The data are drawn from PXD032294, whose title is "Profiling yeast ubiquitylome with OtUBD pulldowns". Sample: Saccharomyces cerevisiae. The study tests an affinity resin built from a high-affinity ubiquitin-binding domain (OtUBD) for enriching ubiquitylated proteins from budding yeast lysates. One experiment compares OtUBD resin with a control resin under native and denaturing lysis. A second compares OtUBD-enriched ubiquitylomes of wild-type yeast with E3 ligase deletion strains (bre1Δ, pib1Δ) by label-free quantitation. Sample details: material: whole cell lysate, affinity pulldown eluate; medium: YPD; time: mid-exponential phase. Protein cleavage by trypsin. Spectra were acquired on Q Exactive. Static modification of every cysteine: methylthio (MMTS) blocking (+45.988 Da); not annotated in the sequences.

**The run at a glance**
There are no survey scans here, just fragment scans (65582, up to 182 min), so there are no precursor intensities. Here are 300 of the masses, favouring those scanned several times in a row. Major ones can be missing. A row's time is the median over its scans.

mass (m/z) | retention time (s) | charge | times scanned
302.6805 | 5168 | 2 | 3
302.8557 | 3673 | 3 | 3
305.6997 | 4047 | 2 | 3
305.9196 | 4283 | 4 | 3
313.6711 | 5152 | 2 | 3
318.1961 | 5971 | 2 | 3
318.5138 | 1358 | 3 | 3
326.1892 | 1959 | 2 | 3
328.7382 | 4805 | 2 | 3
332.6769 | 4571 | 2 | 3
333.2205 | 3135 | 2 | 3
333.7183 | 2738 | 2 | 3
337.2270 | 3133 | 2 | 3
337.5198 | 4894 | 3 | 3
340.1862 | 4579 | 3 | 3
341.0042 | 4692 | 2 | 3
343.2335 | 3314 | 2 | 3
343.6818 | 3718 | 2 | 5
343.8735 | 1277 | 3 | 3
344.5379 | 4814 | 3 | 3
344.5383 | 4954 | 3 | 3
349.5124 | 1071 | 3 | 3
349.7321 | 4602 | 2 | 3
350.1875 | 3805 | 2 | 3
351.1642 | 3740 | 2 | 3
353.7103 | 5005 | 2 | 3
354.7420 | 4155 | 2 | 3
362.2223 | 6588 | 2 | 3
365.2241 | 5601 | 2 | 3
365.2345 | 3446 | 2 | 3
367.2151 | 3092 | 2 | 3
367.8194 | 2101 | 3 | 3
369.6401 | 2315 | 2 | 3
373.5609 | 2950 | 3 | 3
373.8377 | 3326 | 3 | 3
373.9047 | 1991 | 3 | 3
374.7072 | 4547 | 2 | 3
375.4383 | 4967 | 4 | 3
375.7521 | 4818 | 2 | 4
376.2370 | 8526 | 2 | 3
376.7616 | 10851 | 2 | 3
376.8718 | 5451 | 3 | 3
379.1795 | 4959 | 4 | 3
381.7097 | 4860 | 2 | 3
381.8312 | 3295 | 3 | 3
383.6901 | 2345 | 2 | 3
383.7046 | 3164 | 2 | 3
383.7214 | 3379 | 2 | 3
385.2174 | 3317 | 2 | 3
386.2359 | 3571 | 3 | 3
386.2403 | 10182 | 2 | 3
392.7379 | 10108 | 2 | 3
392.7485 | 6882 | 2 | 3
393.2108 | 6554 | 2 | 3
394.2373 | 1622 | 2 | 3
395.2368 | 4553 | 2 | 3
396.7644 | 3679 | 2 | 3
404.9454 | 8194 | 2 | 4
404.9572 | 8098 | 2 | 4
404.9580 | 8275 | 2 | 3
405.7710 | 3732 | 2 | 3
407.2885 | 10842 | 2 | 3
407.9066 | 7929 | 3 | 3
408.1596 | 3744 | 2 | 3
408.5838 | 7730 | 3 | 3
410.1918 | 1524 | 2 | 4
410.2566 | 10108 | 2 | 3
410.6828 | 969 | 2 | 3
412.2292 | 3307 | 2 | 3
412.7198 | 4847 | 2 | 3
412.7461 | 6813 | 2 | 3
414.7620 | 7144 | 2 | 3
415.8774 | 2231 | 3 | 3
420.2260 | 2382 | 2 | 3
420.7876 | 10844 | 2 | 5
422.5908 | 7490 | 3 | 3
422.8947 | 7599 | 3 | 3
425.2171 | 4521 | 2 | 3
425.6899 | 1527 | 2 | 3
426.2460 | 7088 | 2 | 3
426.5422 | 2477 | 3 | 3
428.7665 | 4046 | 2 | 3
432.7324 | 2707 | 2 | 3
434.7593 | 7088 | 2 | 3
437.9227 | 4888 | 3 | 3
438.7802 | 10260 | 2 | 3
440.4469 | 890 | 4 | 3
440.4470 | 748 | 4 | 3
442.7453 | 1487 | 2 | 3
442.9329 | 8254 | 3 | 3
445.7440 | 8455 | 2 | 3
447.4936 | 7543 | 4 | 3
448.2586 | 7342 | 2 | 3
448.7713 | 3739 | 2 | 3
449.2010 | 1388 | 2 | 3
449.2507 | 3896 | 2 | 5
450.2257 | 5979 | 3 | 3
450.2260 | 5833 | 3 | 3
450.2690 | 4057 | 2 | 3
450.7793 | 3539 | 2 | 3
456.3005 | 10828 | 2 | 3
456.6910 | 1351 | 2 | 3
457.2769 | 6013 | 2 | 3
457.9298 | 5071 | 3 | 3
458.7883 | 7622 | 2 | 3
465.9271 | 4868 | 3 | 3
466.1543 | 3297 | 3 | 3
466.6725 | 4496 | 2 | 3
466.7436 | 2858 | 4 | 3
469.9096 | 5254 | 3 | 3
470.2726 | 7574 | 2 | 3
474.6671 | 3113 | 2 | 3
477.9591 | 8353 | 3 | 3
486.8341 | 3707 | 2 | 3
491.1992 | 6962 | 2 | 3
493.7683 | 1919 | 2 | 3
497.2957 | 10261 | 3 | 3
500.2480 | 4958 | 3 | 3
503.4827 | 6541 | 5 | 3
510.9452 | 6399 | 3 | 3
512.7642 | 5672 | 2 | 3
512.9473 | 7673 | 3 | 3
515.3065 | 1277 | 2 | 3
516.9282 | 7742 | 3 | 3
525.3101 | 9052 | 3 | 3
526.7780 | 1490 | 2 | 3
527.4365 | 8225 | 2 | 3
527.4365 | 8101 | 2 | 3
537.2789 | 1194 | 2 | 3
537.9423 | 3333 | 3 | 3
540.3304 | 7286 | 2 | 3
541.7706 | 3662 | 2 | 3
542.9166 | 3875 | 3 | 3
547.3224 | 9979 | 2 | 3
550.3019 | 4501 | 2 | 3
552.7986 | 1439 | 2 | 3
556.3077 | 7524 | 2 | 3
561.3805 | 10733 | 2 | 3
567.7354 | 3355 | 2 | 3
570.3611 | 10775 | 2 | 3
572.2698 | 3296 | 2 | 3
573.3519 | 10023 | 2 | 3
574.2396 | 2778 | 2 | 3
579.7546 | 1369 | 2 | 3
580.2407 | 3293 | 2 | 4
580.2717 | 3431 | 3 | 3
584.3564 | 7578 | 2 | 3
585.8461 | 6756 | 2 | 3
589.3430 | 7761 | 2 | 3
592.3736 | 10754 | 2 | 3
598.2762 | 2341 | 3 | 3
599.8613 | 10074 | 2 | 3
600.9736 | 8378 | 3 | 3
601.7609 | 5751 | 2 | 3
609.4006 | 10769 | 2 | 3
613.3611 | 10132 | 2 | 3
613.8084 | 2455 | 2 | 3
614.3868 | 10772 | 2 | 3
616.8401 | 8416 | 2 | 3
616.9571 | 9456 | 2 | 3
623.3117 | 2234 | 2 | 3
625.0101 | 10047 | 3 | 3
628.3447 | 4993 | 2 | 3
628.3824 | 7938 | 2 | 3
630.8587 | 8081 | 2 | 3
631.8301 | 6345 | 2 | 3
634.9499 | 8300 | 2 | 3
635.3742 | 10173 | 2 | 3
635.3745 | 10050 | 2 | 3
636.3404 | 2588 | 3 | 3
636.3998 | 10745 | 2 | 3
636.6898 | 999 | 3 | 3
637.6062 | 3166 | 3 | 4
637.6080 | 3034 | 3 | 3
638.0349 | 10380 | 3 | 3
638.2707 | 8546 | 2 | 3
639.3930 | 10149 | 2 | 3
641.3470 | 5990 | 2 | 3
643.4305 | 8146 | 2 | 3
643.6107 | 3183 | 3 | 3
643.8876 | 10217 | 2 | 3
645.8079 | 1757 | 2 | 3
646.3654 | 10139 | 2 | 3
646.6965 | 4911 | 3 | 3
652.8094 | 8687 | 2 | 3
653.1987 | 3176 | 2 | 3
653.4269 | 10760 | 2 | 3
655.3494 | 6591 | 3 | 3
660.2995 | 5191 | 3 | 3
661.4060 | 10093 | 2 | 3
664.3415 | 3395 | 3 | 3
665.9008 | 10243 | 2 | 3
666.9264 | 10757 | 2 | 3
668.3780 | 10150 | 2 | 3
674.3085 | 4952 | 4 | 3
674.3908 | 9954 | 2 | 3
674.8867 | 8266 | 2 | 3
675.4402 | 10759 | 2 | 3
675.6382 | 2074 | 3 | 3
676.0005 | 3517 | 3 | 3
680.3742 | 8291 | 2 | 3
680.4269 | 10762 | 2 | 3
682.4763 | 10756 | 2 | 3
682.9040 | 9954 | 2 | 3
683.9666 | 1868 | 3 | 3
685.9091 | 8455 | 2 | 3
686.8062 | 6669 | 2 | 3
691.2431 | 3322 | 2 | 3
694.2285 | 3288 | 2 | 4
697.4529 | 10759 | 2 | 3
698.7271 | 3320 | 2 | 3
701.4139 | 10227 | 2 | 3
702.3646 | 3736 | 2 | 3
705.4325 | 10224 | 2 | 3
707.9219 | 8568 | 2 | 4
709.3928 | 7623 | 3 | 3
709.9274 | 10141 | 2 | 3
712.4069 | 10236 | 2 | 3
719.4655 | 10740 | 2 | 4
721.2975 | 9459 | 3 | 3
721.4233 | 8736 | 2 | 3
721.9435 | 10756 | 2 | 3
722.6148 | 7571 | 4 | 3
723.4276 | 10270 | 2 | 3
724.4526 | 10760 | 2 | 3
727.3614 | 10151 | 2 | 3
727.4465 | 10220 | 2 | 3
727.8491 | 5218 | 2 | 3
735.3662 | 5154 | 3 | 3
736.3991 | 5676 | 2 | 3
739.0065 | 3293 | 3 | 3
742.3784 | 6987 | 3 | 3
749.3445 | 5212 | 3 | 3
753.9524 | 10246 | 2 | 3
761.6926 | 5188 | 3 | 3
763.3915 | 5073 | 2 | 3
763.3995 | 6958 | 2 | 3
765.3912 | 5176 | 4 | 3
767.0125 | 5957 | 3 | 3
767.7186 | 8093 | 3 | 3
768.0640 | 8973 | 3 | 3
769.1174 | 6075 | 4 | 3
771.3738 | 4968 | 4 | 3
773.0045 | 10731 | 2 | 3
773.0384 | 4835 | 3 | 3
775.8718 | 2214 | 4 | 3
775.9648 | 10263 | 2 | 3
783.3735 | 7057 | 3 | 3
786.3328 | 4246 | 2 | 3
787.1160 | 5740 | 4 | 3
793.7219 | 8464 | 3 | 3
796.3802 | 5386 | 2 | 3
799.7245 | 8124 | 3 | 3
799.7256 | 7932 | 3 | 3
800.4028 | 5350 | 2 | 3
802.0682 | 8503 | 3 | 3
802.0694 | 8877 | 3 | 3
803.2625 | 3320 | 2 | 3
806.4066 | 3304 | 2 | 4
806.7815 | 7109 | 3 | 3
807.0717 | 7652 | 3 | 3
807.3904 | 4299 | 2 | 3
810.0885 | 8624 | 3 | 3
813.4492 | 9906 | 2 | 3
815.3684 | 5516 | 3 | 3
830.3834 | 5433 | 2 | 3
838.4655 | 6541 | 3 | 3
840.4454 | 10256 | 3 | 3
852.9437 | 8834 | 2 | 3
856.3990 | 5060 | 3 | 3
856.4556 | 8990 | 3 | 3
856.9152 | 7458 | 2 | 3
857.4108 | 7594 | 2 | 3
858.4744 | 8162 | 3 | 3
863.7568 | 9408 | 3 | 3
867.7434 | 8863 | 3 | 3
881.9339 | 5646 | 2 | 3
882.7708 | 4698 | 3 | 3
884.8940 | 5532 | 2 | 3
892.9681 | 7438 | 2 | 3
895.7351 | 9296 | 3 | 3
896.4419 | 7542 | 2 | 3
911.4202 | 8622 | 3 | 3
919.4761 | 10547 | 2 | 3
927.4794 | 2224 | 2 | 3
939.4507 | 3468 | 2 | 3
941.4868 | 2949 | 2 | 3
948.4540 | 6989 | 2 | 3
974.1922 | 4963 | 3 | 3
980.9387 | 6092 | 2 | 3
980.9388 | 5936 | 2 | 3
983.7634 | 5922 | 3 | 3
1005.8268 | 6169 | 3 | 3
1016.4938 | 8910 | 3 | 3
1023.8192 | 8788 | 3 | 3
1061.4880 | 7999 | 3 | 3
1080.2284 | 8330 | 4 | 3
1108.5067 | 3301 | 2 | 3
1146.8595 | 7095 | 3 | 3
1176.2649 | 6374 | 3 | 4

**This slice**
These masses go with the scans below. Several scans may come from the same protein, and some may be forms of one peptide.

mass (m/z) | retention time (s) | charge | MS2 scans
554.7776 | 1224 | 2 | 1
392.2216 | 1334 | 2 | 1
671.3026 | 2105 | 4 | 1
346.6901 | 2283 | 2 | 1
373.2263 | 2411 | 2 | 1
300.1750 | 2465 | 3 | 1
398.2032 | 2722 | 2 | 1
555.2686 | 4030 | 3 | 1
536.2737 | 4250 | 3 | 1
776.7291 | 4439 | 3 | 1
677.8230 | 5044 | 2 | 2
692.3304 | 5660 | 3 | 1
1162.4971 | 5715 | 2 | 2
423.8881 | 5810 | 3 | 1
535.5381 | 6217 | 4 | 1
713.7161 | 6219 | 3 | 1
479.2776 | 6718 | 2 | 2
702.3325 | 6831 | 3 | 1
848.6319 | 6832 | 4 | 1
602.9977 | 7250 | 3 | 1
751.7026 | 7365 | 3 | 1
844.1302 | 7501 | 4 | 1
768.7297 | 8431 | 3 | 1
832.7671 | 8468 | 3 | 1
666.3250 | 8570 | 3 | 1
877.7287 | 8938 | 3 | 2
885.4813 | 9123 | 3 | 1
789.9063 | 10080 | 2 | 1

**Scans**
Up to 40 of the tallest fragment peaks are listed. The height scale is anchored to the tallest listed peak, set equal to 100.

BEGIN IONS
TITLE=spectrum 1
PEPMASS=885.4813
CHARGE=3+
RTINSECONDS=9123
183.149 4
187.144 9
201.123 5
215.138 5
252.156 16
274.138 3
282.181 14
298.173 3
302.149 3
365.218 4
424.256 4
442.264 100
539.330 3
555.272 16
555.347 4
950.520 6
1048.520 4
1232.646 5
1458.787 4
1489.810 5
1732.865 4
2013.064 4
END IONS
Ranking:
* TVPALTGDPLSIKENDFTSLIPPTK	0.90
Protein: Lysophospholipase NTE1 (NTE1, Q04958)
Peak assignments:
187.144: internal LT-CO
201.123: b2
215.138: internal LT
282.181: internal PAL
298.173: b3
424.256: y4-H2O
442.264: y4
555.272: internal PALTGD
555.347: y5
950.520: y17 2+
1232.646: y11

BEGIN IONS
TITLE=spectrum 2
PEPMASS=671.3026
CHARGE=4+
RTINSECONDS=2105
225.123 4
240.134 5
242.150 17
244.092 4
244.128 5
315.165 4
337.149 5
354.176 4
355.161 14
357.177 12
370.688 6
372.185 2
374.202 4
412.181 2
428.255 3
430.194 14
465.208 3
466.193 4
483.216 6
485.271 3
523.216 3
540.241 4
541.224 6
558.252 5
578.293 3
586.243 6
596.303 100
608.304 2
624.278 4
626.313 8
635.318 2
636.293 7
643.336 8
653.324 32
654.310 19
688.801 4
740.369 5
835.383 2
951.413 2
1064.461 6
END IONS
Ranking: no reliable match

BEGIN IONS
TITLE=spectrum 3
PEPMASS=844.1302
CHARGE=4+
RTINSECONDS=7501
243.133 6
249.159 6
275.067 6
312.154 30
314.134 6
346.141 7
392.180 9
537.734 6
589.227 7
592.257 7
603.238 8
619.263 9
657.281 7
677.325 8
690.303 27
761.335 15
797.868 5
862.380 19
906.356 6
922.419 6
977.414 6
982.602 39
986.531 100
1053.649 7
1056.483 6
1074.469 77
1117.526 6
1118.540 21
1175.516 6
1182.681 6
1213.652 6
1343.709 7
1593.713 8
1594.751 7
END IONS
Ranking:
* IGPFADASYKEGEVEPVDMYTPDTAADEEAR	0.90
Protein: Pheromone alpha factor receptor (STE2, D6VTK4)
Peak assignments:
312.154: internal PVD
314.134: internal TPD
346.141: internal VDM
537.734: y10 2+
619.263: y5
690.303: y6
761.335: y7
862.380: y8
922.419: b9
977.414: y9
1074.469: y10
1175.516: y11
1593.713: b15

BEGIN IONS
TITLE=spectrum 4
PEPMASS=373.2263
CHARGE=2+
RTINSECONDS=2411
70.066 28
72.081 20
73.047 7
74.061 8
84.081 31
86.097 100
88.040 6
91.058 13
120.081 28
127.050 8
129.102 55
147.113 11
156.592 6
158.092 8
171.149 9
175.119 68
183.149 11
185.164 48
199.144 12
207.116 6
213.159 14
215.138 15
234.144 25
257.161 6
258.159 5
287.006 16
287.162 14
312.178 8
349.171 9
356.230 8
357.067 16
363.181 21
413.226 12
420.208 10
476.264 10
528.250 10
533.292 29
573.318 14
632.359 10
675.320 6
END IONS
Ranking:
* IVLADSK	0.99
Protein: Pre-rRNA-processing protein PNO1 (PNO1, Q99216)
Peak assignments:
72.081: imm V
84.081: imm K-NH3
86.097: imm L/I
88.040: imm D
129.102: y1-H2O
147.113: y1
185.164: a2
213.159: b2
234.144: y2
349.171: y3
420.208: y4
533.292: y5
632.359: y6

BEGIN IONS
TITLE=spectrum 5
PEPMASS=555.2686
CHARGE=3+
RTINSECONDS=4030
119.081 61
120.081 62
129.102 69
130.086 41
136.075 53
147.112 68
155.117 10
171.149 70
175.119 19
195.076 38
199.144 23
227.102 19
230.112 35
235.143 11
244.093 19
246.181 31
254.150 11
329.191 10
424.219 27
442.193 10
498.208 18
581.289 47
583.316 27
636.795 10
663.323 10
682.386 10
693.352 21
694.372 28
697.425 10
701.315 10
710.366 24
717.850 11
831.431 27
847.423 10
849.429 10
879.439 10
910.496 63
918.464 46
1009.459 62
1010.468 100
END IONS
Ranking:
* TQDSSNISHIGTFEK	0.90
Protein: Membrane-anchored lipid-binding protein LAM6 (LAM6, Q08001)
Peak assignments:
120.081: imm F
129.102: y1-H2O
130.086: y1-NH3
147.112: y1
230.112: b2
581.289: y5
694.372: y6
831.431: y7
918.464: y8

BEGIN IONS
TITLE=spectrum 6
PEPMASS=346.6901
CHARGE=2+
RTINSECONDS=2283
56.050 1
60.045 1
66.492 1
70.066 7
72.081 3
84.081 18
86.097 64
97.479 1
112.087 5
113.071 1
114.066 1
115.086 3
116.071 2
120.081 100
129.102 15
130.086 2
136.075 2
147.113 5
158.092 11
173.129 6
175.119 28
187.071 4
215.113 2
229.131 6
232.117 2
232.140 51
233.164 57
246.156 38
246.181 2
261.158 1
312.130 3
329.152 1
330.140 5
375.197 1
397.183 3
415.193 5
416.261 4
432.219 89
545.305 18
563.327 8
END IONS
Ranking: none found

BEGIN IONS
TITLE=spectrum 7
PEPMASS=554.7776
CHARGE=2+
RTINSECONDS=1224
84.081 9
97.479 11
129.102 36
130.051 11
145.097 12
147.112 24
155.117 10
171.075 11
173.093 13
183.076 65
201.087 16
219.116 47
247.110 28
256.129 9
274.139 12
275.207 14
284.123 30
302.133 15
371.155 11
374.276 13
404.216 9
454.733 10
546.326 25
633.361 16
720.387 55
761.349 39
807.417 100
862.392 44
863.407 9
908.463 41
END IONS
Ranking:
* (ac)-SATSSSGDVKK	0.99
Protein: Protein BUR2 (BUR2, Q05949)
Peak assignments:
84.081: imm K-NH3
129.102: y1-H2O
130.051: b1
147.112: y1
173.093: a2
183.076: b2-H2O
201.087: b2
274.139: a3
275.207: y2
284.123: b3-H2O
302.133: b3
371.155: b4-H2O
374.276: y3
404.216: y8 2+
454.733: y9 2+
546.326: y5
633.361: y6
720.387: y7
807.417: y8
908.463: y9

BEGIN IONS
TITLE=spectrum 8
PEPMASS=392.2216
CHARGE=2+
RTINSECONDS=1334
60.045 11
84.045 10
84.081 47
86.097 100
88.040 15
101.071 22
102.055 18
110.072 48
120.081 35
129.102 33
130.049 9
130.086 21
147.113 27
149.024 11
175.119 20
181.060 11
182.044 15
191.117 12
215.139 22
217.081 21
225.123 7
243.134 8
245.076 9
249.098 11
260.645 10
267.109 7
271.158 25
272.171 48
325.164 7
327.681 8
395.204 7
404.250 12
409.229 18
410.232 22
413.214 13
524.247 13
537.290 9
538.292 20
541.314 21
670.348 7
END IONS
Ranking:
* LEHGSLK	0.95
Protein: UTP--glucose-1-phosphate uridylyltransferase (UGP1, P32861)
Peak assignments:
60.045: imm S
84.045: imm E-H2O
84.081: imm K-NH3
86.097: imm L/I
102.055: imm E
110.072: imm H
129.102: y1-H2O
130.086: y1-NH3
147.113: y1
215.139: a2
225.123: b2-H2O
243.134: b2
271.158: y5 2+
395.204: internal HGSL
404.250: y4
524.247: b5
541.314: y5
670.348: y6

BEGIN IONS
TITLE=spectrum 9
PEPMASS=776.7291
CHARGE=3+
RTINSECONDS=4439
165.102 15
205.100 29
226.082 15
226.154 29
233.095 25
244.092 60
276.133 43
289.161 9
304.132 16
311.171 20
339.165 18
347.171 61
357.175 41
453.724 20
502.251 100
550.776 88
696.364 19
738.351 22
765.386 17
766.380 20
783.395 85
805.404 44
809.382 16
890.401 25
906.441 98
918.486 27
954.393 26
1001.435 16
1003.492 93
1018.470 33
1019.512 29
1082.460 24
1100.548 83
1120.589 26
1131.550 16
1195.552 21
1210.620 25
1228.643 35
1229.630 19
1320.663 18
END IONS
Ranking:
* FQAVPKPTSNASPPPASSGFNAR	0.90
Protein: Protein BUR2 (BUR2, Q05949)
Peak assignments:
226.154: internal PK
276.133: b2
347.171: b3
453.724: y9 2+
502.251: y10 2+
550.776: y11 2+
738.351: y7
809.382: y8
906.441: y9
1003.492: y10
1100.548: y11
1210.620: b12-H2O
1228.643: b12
Likely co-fragmented peptide: TMAETTISSGLAENK (2+, m/z 776.88): b2 233.095, b3 304.132, y8 805.404, y9 918.486, y11 1120.589, y13 1320.663

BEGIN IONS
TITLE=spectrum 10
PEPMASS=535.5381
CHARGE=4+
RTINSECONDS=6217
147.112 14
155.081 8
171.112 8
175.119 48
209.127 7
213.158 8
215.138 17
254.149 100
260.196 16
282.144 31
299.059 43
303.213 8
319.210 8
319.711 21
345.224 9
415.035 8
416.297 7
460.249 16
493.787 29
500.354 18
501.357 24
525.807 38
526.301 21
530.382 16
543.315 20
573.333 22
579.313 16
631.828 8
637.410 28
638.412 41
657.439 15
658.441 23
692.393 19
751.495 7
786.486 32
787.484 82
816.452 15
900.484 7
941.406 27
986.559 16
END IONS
Ranking:
* IKDPDEENIVGLDKIDVAR	0.90
Protein: Protein EFR3 (EFR3, Q03653)
Peak assignments:
175.119: y1
345.224: y3
460.249: y4
493.787: y9 2+
543.315: y10 2+
573.333: y5
816.452: y7
941.406: b8
986.559: y9

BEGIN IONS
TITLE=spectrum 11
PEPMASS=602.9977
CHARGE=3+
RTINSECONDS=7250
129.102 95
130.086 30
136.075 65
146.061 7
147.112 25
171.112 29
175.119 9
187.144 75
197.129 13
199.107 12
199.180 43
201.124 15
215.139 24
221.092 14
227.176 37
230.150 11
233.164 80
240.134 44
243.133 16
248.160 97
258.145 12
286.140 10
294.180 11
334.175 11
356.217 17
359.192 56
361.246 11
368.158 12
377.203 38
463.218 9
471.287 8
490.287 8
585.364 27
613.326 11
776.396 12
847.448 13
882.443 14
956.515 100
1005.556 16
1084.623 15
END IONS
Ranking:
* IFGYLEKPVFHDLTK	0.98
Protein: Lysophospholipase NTE1 (NTE1, Q04958)
Peak assignments:
129.102: y1-H2O
130.086: y1-NH3
136.075: imm Y
147.112: y1
230.150: y2-H2O
233.164: a2
248.160: y2
334.175: internal GYL
361.246: y3
368.158: internal FGY
463.218: internal GYLE
613.326: y5
847.448: y14 2+
956.515: y8

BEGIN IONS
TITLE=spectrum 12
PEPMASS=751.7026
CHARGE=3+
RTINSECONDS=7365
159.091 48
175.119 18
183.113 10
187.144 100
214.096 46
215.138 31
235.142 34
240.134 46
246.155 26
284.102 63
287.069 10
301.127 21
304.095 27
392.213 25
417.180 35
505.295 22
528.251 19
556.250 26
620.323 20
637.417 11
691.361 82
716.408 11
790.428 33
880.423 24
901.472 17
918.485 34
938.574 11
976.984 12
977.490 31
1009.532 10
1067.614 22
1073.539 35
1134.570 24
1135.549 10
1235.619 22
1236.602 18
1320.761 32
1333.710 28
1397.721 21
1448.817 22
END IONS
Ranking:
* WNPFSSHPNIPNM(ox)AEIQVR	0.60
Protein: Lysophospholipase NTE1 (NTE1, Q04958), if the peptide is right
Peak assignments:
159.091: imm W
175.119: y1
284.102: b2-NH3
301.127: b2
976.984: y17 2+
1073.539: y9
1397.721: y12

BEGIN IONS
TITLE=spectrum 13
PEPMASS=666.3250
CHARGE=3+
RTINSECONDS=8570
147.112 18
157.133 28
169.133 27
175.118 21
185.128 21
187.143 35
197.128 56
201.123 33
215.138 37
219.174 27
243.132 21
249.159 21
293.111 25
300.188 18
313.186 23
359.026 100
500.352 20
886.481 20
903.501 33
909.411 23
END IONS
Ranking: none found

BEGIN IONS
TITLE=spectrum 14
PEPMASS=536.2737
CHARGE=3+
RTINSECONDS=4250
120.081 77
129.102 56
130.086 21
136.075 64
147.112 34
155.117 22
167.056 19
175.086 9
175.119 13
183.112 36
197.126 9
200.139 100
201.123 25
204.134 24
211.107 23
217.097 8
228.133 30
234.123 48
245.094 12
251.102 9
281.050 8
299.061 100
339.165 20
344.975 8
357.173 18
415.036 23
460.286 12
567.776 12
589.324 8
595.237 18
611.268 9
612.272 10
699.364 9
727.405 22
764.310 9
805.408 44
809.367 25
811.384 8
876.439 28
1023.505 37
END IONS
Ranking:
* NIEVQFASEEANKK	0.99
Protein: Membrane-anchored lipid-binding protein LAM6 (LAM6, Q08001)
Peak assignments:
120.081: imm F
129.102: y1-H2O
130.086: y1-NH3
147.112: y1
200.139: a2
211.107: b2-NH3
228.133: b2
339.165: b3-H2O
357.173: b3
460.286: y4
567.776: y10-NH3 2+
589.324: y5
805.408: y7
876.439: y8
1023.505: y9

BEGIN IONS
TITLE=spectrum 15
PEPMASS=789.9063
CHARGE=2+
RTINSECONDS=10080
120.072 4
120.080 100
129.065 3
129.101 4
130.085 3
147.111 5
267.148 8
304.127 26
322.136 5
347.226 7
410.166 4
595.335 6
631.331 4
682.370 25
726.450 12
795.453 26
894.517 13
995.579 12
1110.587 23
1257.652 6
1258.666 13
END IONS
Ranking:
* SSFFDTVLSTFSLK	0.99
Protein: Membrane-anchored lipid-binding protein LAM6 (LAM6, Q08001)
Peak assignments:
120.080: imm F
129.101: y1-H2O
130.085: y1-NH3
147.111: y1
304.127: b3-H2O
322.136: b3
347.226: y3
410.166: internal FFD
595.335: y5
682.370: y6
795.453: y7
894.517: y8
995.579: y9
1110.587: y10
1257.652: y11

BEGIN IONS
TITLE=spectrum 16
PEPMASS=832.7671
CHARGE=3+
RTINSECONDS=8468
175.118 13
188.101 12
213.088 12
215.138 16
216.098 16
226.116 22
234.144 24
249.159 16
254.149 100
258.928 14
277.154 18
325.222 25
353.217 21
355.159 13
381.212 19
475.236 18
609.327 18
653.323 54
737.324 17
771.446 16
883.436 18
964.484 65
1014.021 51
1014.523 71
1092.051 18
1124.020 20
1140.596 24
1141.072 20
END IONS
Ranking:
* NTPGVVYVRPPIEEYATLDFSK with an M+1 precursor	0.90
Protein: Lysophospholipase NTE1 (NTE1, Q04958)
Peak assignments:
188.101: a2
216.098: b2
234.144: y2
254.149: internal PGV
353.217: internal PGVV
381.212: y3
609.327: y5
964.484: y16 2+
1014.021: y17 2+
1014.523: y17 2+ iso1
1140.596: y20 2+

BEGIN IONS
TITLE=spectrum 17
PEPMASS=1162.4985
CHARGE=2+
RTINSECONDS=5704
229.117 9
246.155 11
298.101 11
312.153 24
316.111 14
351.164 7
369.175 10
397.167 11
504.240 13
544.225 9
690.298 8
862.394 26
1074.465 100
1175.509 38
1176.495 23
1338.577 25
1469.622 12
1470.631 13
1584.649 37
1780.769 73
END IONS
Compared with scan 3, the neutral mass is about 1049.51 Da lighter. Recurring here: that scan's y6, y8, y10 and y11.
Ranking:
* EGEVEPVDMYTPDTAADEEAR	0.99
Protein: Pheromone alpha factor receptor (STE2, D6VTK4)
Peak assignments:
229.117: internal EV
246.155: y2
298.101: b3-H2O
312.153: internal PVD
316.111: b3
397.167: b4-H2O
504.240: y4
544.225: b5
690.298: y6
862.394: y8
1074.465: y10
1175.509: y11
1338.577: y12
1469.622: y13
1470.631: y13 iso1
1584.649: y14
1780.769: y16

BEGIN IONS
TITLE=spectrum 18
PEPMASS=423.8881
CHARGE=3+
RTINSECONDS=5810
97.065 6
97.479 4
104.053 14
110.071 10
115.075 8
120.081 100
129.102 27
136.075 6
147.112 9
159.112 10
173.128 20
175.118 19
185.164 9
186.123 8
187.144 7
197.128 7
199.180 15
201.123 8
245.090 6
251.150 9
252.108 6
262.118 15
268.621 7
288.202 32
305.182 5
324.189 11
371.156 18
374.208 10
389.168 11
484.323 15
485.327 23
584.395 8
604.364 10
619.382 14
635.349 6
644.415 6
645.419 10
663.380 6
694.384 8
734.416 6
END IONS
Ranking:
* HNHFAFIDIR	0.99
Protein: 60S ribosome subunit biogenesis protein NOP8 (NOP8, Q08287)
Peak assignments:
110.071: imm H
120.081: imm F
175.118: y1
252.108: b2
268.621: b4 2+
288.202: y2
371.156: b3-H2O
389.168: b3
663.380: y5
734.416: y6

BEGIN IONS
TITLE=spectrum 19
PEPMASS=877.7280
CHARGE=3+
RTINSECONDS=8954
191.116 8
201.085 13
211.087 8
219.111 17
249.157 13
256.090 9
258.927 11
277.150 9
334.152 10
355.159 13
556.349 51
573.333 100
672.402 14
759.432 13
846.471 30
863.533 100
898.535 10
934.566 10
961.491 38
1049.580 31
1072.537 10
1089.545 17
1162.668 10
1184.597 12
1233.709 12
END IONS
Ranking:
* IYDQSFASCLM(ox)GYQDSSVPSTIR with an M+1 precursor	0.90
Protein: Protein EMP47 (EMP47, P43555)
Peak assignments:
191.116: internal FA-CO
219.111: internal FA
249.157: a2
277.150: b2
573.333: y5
672.402: y6
759.432: y7
846.471: y8
961.491: y9
1072.537: y10-NH3
1089.545: y10

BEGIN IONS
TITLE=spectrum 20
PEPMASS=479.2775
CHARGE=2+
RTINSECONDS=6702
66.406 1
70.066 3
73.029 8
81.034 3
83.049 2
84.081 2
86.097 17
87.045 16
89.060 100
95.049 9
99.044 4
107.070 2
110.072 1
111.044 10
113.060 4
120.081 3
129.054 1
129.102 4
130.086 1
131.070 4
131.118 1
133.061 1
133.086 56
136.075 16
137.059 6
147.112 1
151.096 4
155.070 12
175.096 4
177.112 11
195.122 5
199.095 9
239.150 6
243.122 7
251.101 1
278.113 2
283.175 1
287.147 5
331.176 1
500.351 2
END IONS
Ranking: unassigned

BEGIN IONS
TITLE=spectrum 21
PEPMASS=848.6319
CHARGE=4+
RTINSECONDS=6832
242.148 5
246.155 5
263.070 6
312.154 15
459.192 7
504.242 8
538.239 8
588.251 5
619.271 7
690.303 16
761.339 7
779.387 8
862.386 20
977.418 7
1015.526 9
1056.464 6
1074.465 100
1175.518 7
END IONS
Ranking:
* IGPFADASYKEGEVEPVDM(ox)YTPDTAADEEAR with an M+2 precursor	0.90
Protein: Pheromone alpha factor receptor (STE2, D6VTK4)
Peak assignments:
246.155: y2
263.070: internal DM(ox)
312.154: internal PVD
459.192: internal PVDM(ox)
504.242: y4
588.251: y11 2+
619.271: y5
690.303: y6
761.339: y7
862.386: y8
977.418: y9
1056.464: y10-H2O
1074.465: y10
1175.518: y11

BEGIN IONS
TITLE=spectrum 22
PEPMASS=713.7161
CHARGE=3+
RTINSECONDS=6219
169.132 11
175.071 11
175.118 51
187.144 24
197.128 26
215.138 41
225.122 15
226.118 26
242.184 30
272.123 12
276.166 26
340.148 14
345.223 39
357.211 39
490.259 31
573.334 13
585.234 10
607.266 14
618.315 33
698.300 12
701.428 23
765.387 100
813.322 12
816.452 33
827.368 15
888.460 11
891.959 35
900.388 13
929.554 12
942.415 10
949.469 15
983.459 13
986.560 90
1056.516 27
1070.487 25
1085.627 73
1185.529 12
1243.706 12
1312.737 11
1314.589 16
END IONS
The same neutral mass as scan 10, at another charge and at about the same time. The peaks in common include that scan's y1, y3, y5, y7 and y9.
Ranking:
* IKDPDEENIVGLDKIDVAR	0.99
Protein: Protein EFR3 (EFR3, Q03653)
Peak assignments:
175.118: y1
242.184: b2
345.223: y3
357.211: b3
573.334: y5
698.300: internal PDEENI
701.428: y6
816.452: y7
827.368: b7
891.959: y16 2+
949.469: y17 2+
986.560: y9
1085.627: y10
1312.737: y12

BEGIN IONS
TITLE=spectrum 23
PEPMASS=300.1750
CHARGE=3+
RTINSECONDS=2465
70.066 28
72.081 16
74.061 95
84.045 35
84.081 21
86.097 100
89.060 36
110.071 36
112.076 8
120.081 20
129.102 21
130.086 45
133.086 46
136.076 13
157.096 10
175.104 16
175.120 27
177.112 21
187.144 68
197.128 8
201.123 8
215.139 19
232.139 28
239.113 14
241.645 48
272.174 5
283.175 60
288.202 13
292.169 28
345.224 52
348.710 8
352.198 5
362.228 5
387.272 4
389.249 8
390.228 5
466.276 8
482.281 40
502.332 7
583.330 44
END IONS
Ranking:
* TTLTHLGR	0.99
Protein: Lysophospholipase NTE1 (NTE1, Q04958)
Peak assignments:
74.061: a1
86.097: imm L/I
110.071: imm H
175.104: a2
175.120: y1
187.144: internal TL-CO
197.128: internal TL-H2O
215.139: internal TL
232.139: y2
239.113: internal TH
241.645: y4 2+
292.169: y5 2+
345.224: y3
348.710: y6 2+
352.198: internal LTH
390.228: y7-H2O 2+
482.281: y4
583.330: y5

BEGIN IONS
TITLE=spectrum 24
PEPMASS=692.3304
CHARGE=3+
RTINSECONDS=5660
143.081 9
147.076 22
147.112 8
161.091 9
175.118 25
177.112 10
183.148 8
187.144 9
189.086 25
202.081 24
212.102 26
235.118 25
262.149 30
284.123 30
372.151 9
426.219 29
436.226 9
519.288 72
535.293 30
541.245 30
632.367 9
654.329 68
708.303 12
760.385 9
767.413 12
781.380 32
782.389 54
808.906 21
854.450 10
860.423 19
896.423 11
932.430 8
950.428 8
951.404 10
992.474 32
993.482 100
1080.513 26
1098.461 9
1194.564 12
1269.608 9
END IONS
Ranking:
* SSPADPHLSDVNSILDNHR with an M+1 precursor	0.90
Protein: Membrane-anchored lipid-binding protein LAM6 (LAM6, Q08001)
Peak assignments:
147.076: a2
175.118: y1
284.123: internal PAD
426.219: y3
541.245: y4
654.329: y5
760.385: y13 2+
767.413: y6
808.906: y14 2+
854.450: y7
1269.608: y11

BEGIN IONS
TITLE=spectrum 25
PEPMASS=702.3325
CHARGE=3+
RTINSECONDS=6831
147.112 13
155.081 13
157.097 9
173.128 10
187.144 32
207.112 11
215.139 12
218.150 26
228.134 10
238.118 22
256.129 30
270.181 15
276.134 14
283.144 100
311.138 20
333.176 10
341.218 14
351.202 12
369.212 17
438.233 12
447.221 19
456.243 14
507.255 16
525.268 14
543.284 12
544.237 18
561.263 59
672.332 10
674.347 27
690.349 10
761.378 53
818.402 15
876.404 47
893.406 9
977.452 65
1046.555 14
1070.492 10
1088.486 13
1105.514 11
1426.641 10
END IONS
Ranking:
* FYPGTLSSFQTDSINNDAK	0.99
Protein: Pheromone alpha factor receptor (STE2, D6VTK4)
Peak assignments:
147.112: y1
155.081: internal PG
187.144: internal TL-CO
215.139: internal TL
218.150: y2
228.134: internal IN
238.118: internal PGT-H2O
256.129: internal PGT
276.134: internal FQ
283.144: a2
311.138: b2
333.176: y3
369.212: internal PGTL
447.221: y4
456.243: internal PGTLS
544.237: y5-NH3
561.263: y5
674.347: y6
761.378: y7
876.404: y8
977.452: y9
1088.486: y10-NH3
1105.514: y10
1426.641: y13

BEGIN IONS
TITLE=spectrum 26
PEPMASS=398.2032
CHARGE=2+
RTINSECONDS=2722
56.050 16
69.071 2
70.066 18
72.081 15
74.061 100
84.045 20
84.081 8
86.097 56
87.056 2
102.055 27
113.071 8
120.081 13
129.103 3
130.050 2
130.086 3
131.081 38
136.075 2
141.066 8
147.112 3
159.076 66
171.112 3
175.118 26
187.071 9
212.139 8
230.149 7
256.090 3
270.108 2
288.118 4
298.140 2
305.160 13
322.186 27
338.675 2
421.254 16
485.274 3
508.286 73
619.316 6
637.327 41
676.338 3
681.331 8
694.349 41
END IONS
Ranking:
* TGESVFR	0.99
Protein: Sedoheptulose 1,7-bisphosphatase (SHB17, P36136)
Peak assignments:
72.081: imm V
74.061: a1
84.045: imm E-H2O
102.055: imm E
120.081: imm F
131.081: a2
141.066: b2-H2O
159.076: b2
175.118: y1
187.071: internal GE
270.108: b3-H2O
288.118: b3
305.160: y2-NH3
322.186: y2
338.675: y6-H2O 2+
421.254: y3
508.286: y4
619.316: y5-H2O
637.327: y5
676.338: y6-H2O
694.349: y6

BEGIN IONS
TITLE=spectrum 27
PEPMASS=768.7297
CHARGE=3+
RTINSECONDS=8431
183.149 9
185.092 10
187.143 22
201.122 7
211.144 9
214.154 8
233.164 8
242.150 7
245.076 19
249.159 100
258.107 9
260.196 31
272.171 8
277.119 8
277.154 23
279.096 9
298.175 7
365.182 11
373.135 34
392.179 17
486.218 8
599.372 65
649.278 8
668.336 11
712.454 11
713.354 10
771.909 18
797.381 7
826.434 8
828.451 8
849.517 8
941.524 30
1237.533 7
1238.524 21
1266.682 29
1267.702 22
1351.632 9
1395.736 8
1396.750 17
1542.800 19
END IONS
Ranking:
* LYDEQIFEGTGTTHLPLELK	0.99
Protein: F-box protein UCC1 (UCC1, Q05947)
Peak assignments:
183.149: internal LP-CO
211.144: internal LP
214.154: internal QI-CO
242.150: internal QI
245.076: internal DE
249.159: a2
258.107: internal EQ
260.196: y2
277.154: b2
279.096: internal YD
373.135: internal DEQ
392.179: b3
486.218: internal DEQI
599.372: y5
649.278: b5
712.454: y6
771.909: y14 2+
828.451: y15 2+
849.517: y7
1266.682: y12
1395.736: y13
1542.800: y14

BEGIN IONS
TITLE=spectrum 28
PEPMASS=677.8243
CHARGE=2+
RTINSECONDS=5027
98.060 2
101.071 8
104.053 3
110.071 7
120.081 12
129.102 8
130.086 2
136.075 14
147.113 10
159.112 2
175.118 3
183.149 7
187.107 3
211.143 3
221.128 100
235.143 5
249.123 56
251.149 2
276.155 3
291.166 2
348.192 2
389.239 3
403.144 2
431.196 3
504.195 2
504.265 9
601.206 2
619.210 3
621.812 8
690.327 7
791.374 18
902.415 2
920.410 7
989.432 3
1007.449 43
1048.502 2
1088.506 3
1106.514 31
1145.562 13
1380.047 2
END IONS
Ranking:
* TFVSETADDIEK	0.99
Protein: Pheromone alpha factor receptor (STE2, D6VTK4)
Peak assignments:
120.081: imm F
129.102: y1-H2O
130.086: y1-NH3
147.113: y1
159.112: internal VS-CO
187.107: internal VS
221.128: a2
249.123: b2
276.155: y2
348.192: b3
389.239: y3
403.144: internal TADD
504.265: y4
690.327: y6
791.374: y7
902.415: y8-H2O
920.410: y8
989.432: y9-H2O
1007.449: y9
1088.506: y10-H2O
1106.514: y10

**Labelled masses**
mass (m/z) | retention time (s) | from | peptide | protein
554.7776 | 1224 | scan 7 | (ac)-SATSSSGDVKK | BUR2
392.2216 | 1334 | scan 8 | LEHGSLK | UGP1
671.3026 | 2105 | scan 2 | no label | -
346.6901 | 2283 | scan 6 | no label | -
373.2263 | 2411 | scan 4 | IVLADSK | PNO1
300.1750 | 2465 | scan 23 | TTLTHLGR | NTE1
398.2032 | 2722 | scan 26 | TGESVFR | SHB17
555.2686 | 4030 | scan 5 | TQDSSNISHIGTFEK | LAM6
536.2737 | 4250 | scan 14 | NIEVQFASEEANKK | LAM6
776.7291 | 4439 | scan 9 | FQAVPKPTSNASPPPASSGFNAR | BUR2
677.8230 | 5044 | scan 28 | TFVSETADDIEK | STE2
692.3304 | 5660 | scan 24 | SSPADPHLSDVNSILDNHR with an M+1 precursor | LAM6
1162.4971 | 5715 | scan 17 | EGEVEPVDMYTPDTAADEEAR | STE2
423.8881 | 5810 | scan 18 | HNHFAFIDIR | NOP8
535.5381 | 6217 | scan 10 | IKDPDEENIVGLDKIDVAR | EFR3
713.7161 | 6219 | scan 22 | IKDPDEENIVGLDKIDVAR | EFR3
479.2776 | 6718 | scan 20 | no label | -
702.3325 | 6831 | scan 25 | FYPGTLSSFQTDSINNDAK | STE2
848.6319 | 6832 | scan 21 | IGPFADASYKEGEVEPVDM(ox)YTPDTAADEEAR with an M+2 precursor | STE2
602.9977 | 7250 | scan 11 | IFGYLEKPVFHDLTK | NTE1
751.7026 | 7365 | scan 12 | WNPFSSHPNIPNM(ox)AEIQVR (uncertain) | NTE1, if the peptide is right
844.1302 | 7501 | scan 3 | IGPFADASYKEGEVEPVDMYTPDTAADEEAR | STE2
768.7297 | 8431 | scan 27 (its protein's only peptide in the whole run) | LYDEQIFEGTGTTHLPLELK | UCC1 (rests on one peptide)
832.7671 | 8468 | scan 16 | NTPGVVYVRPPIEEYATLDFSK with an M+1 precursor | NTE1
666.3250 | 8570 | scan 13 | no label | -
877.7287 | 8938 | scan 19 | IYDQSFASCLM(ox)GYQDSSVPSTIR with an M+1 precursor | EMP47
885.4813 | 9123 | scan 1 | TVPALTGDPLSIKENDFTSLIPPTK | NTE1
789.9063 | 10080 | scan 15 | SSFFDTVLSTFSLK | LAM6

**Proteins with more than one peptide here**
- Scans 1, 11, 16 and 23: 4 peptides of Lysophospholipase NTE1 (NTE1, Q04958). These scans cover residues 209-223, 1080-1104, 1164-1171 and 1607-1628 of its 1679 residues. Scan 12 may belong here too.
- Scans 3, 17, 21, 25 and 28: 4 peptides of Pheromone alpha factor receptor (STE2, D6VTK4). These scans cover residues 319-337, 363-374 and 391-421 of its 431 residues.
- Scans 5, 14, 15 and 24: 4 peptides of Membrane-anchored lipid-binding protein LAM6 (LAM6, Q08001). These scans cover residues 66-84, 126-139, 152-165 and 438-452 of its 693 residues.
- Scans 7 and 9: 2 peptides of Protein BUR2 (BUR2, Q05949). These scans cover residues 2-35 of its 395 residues.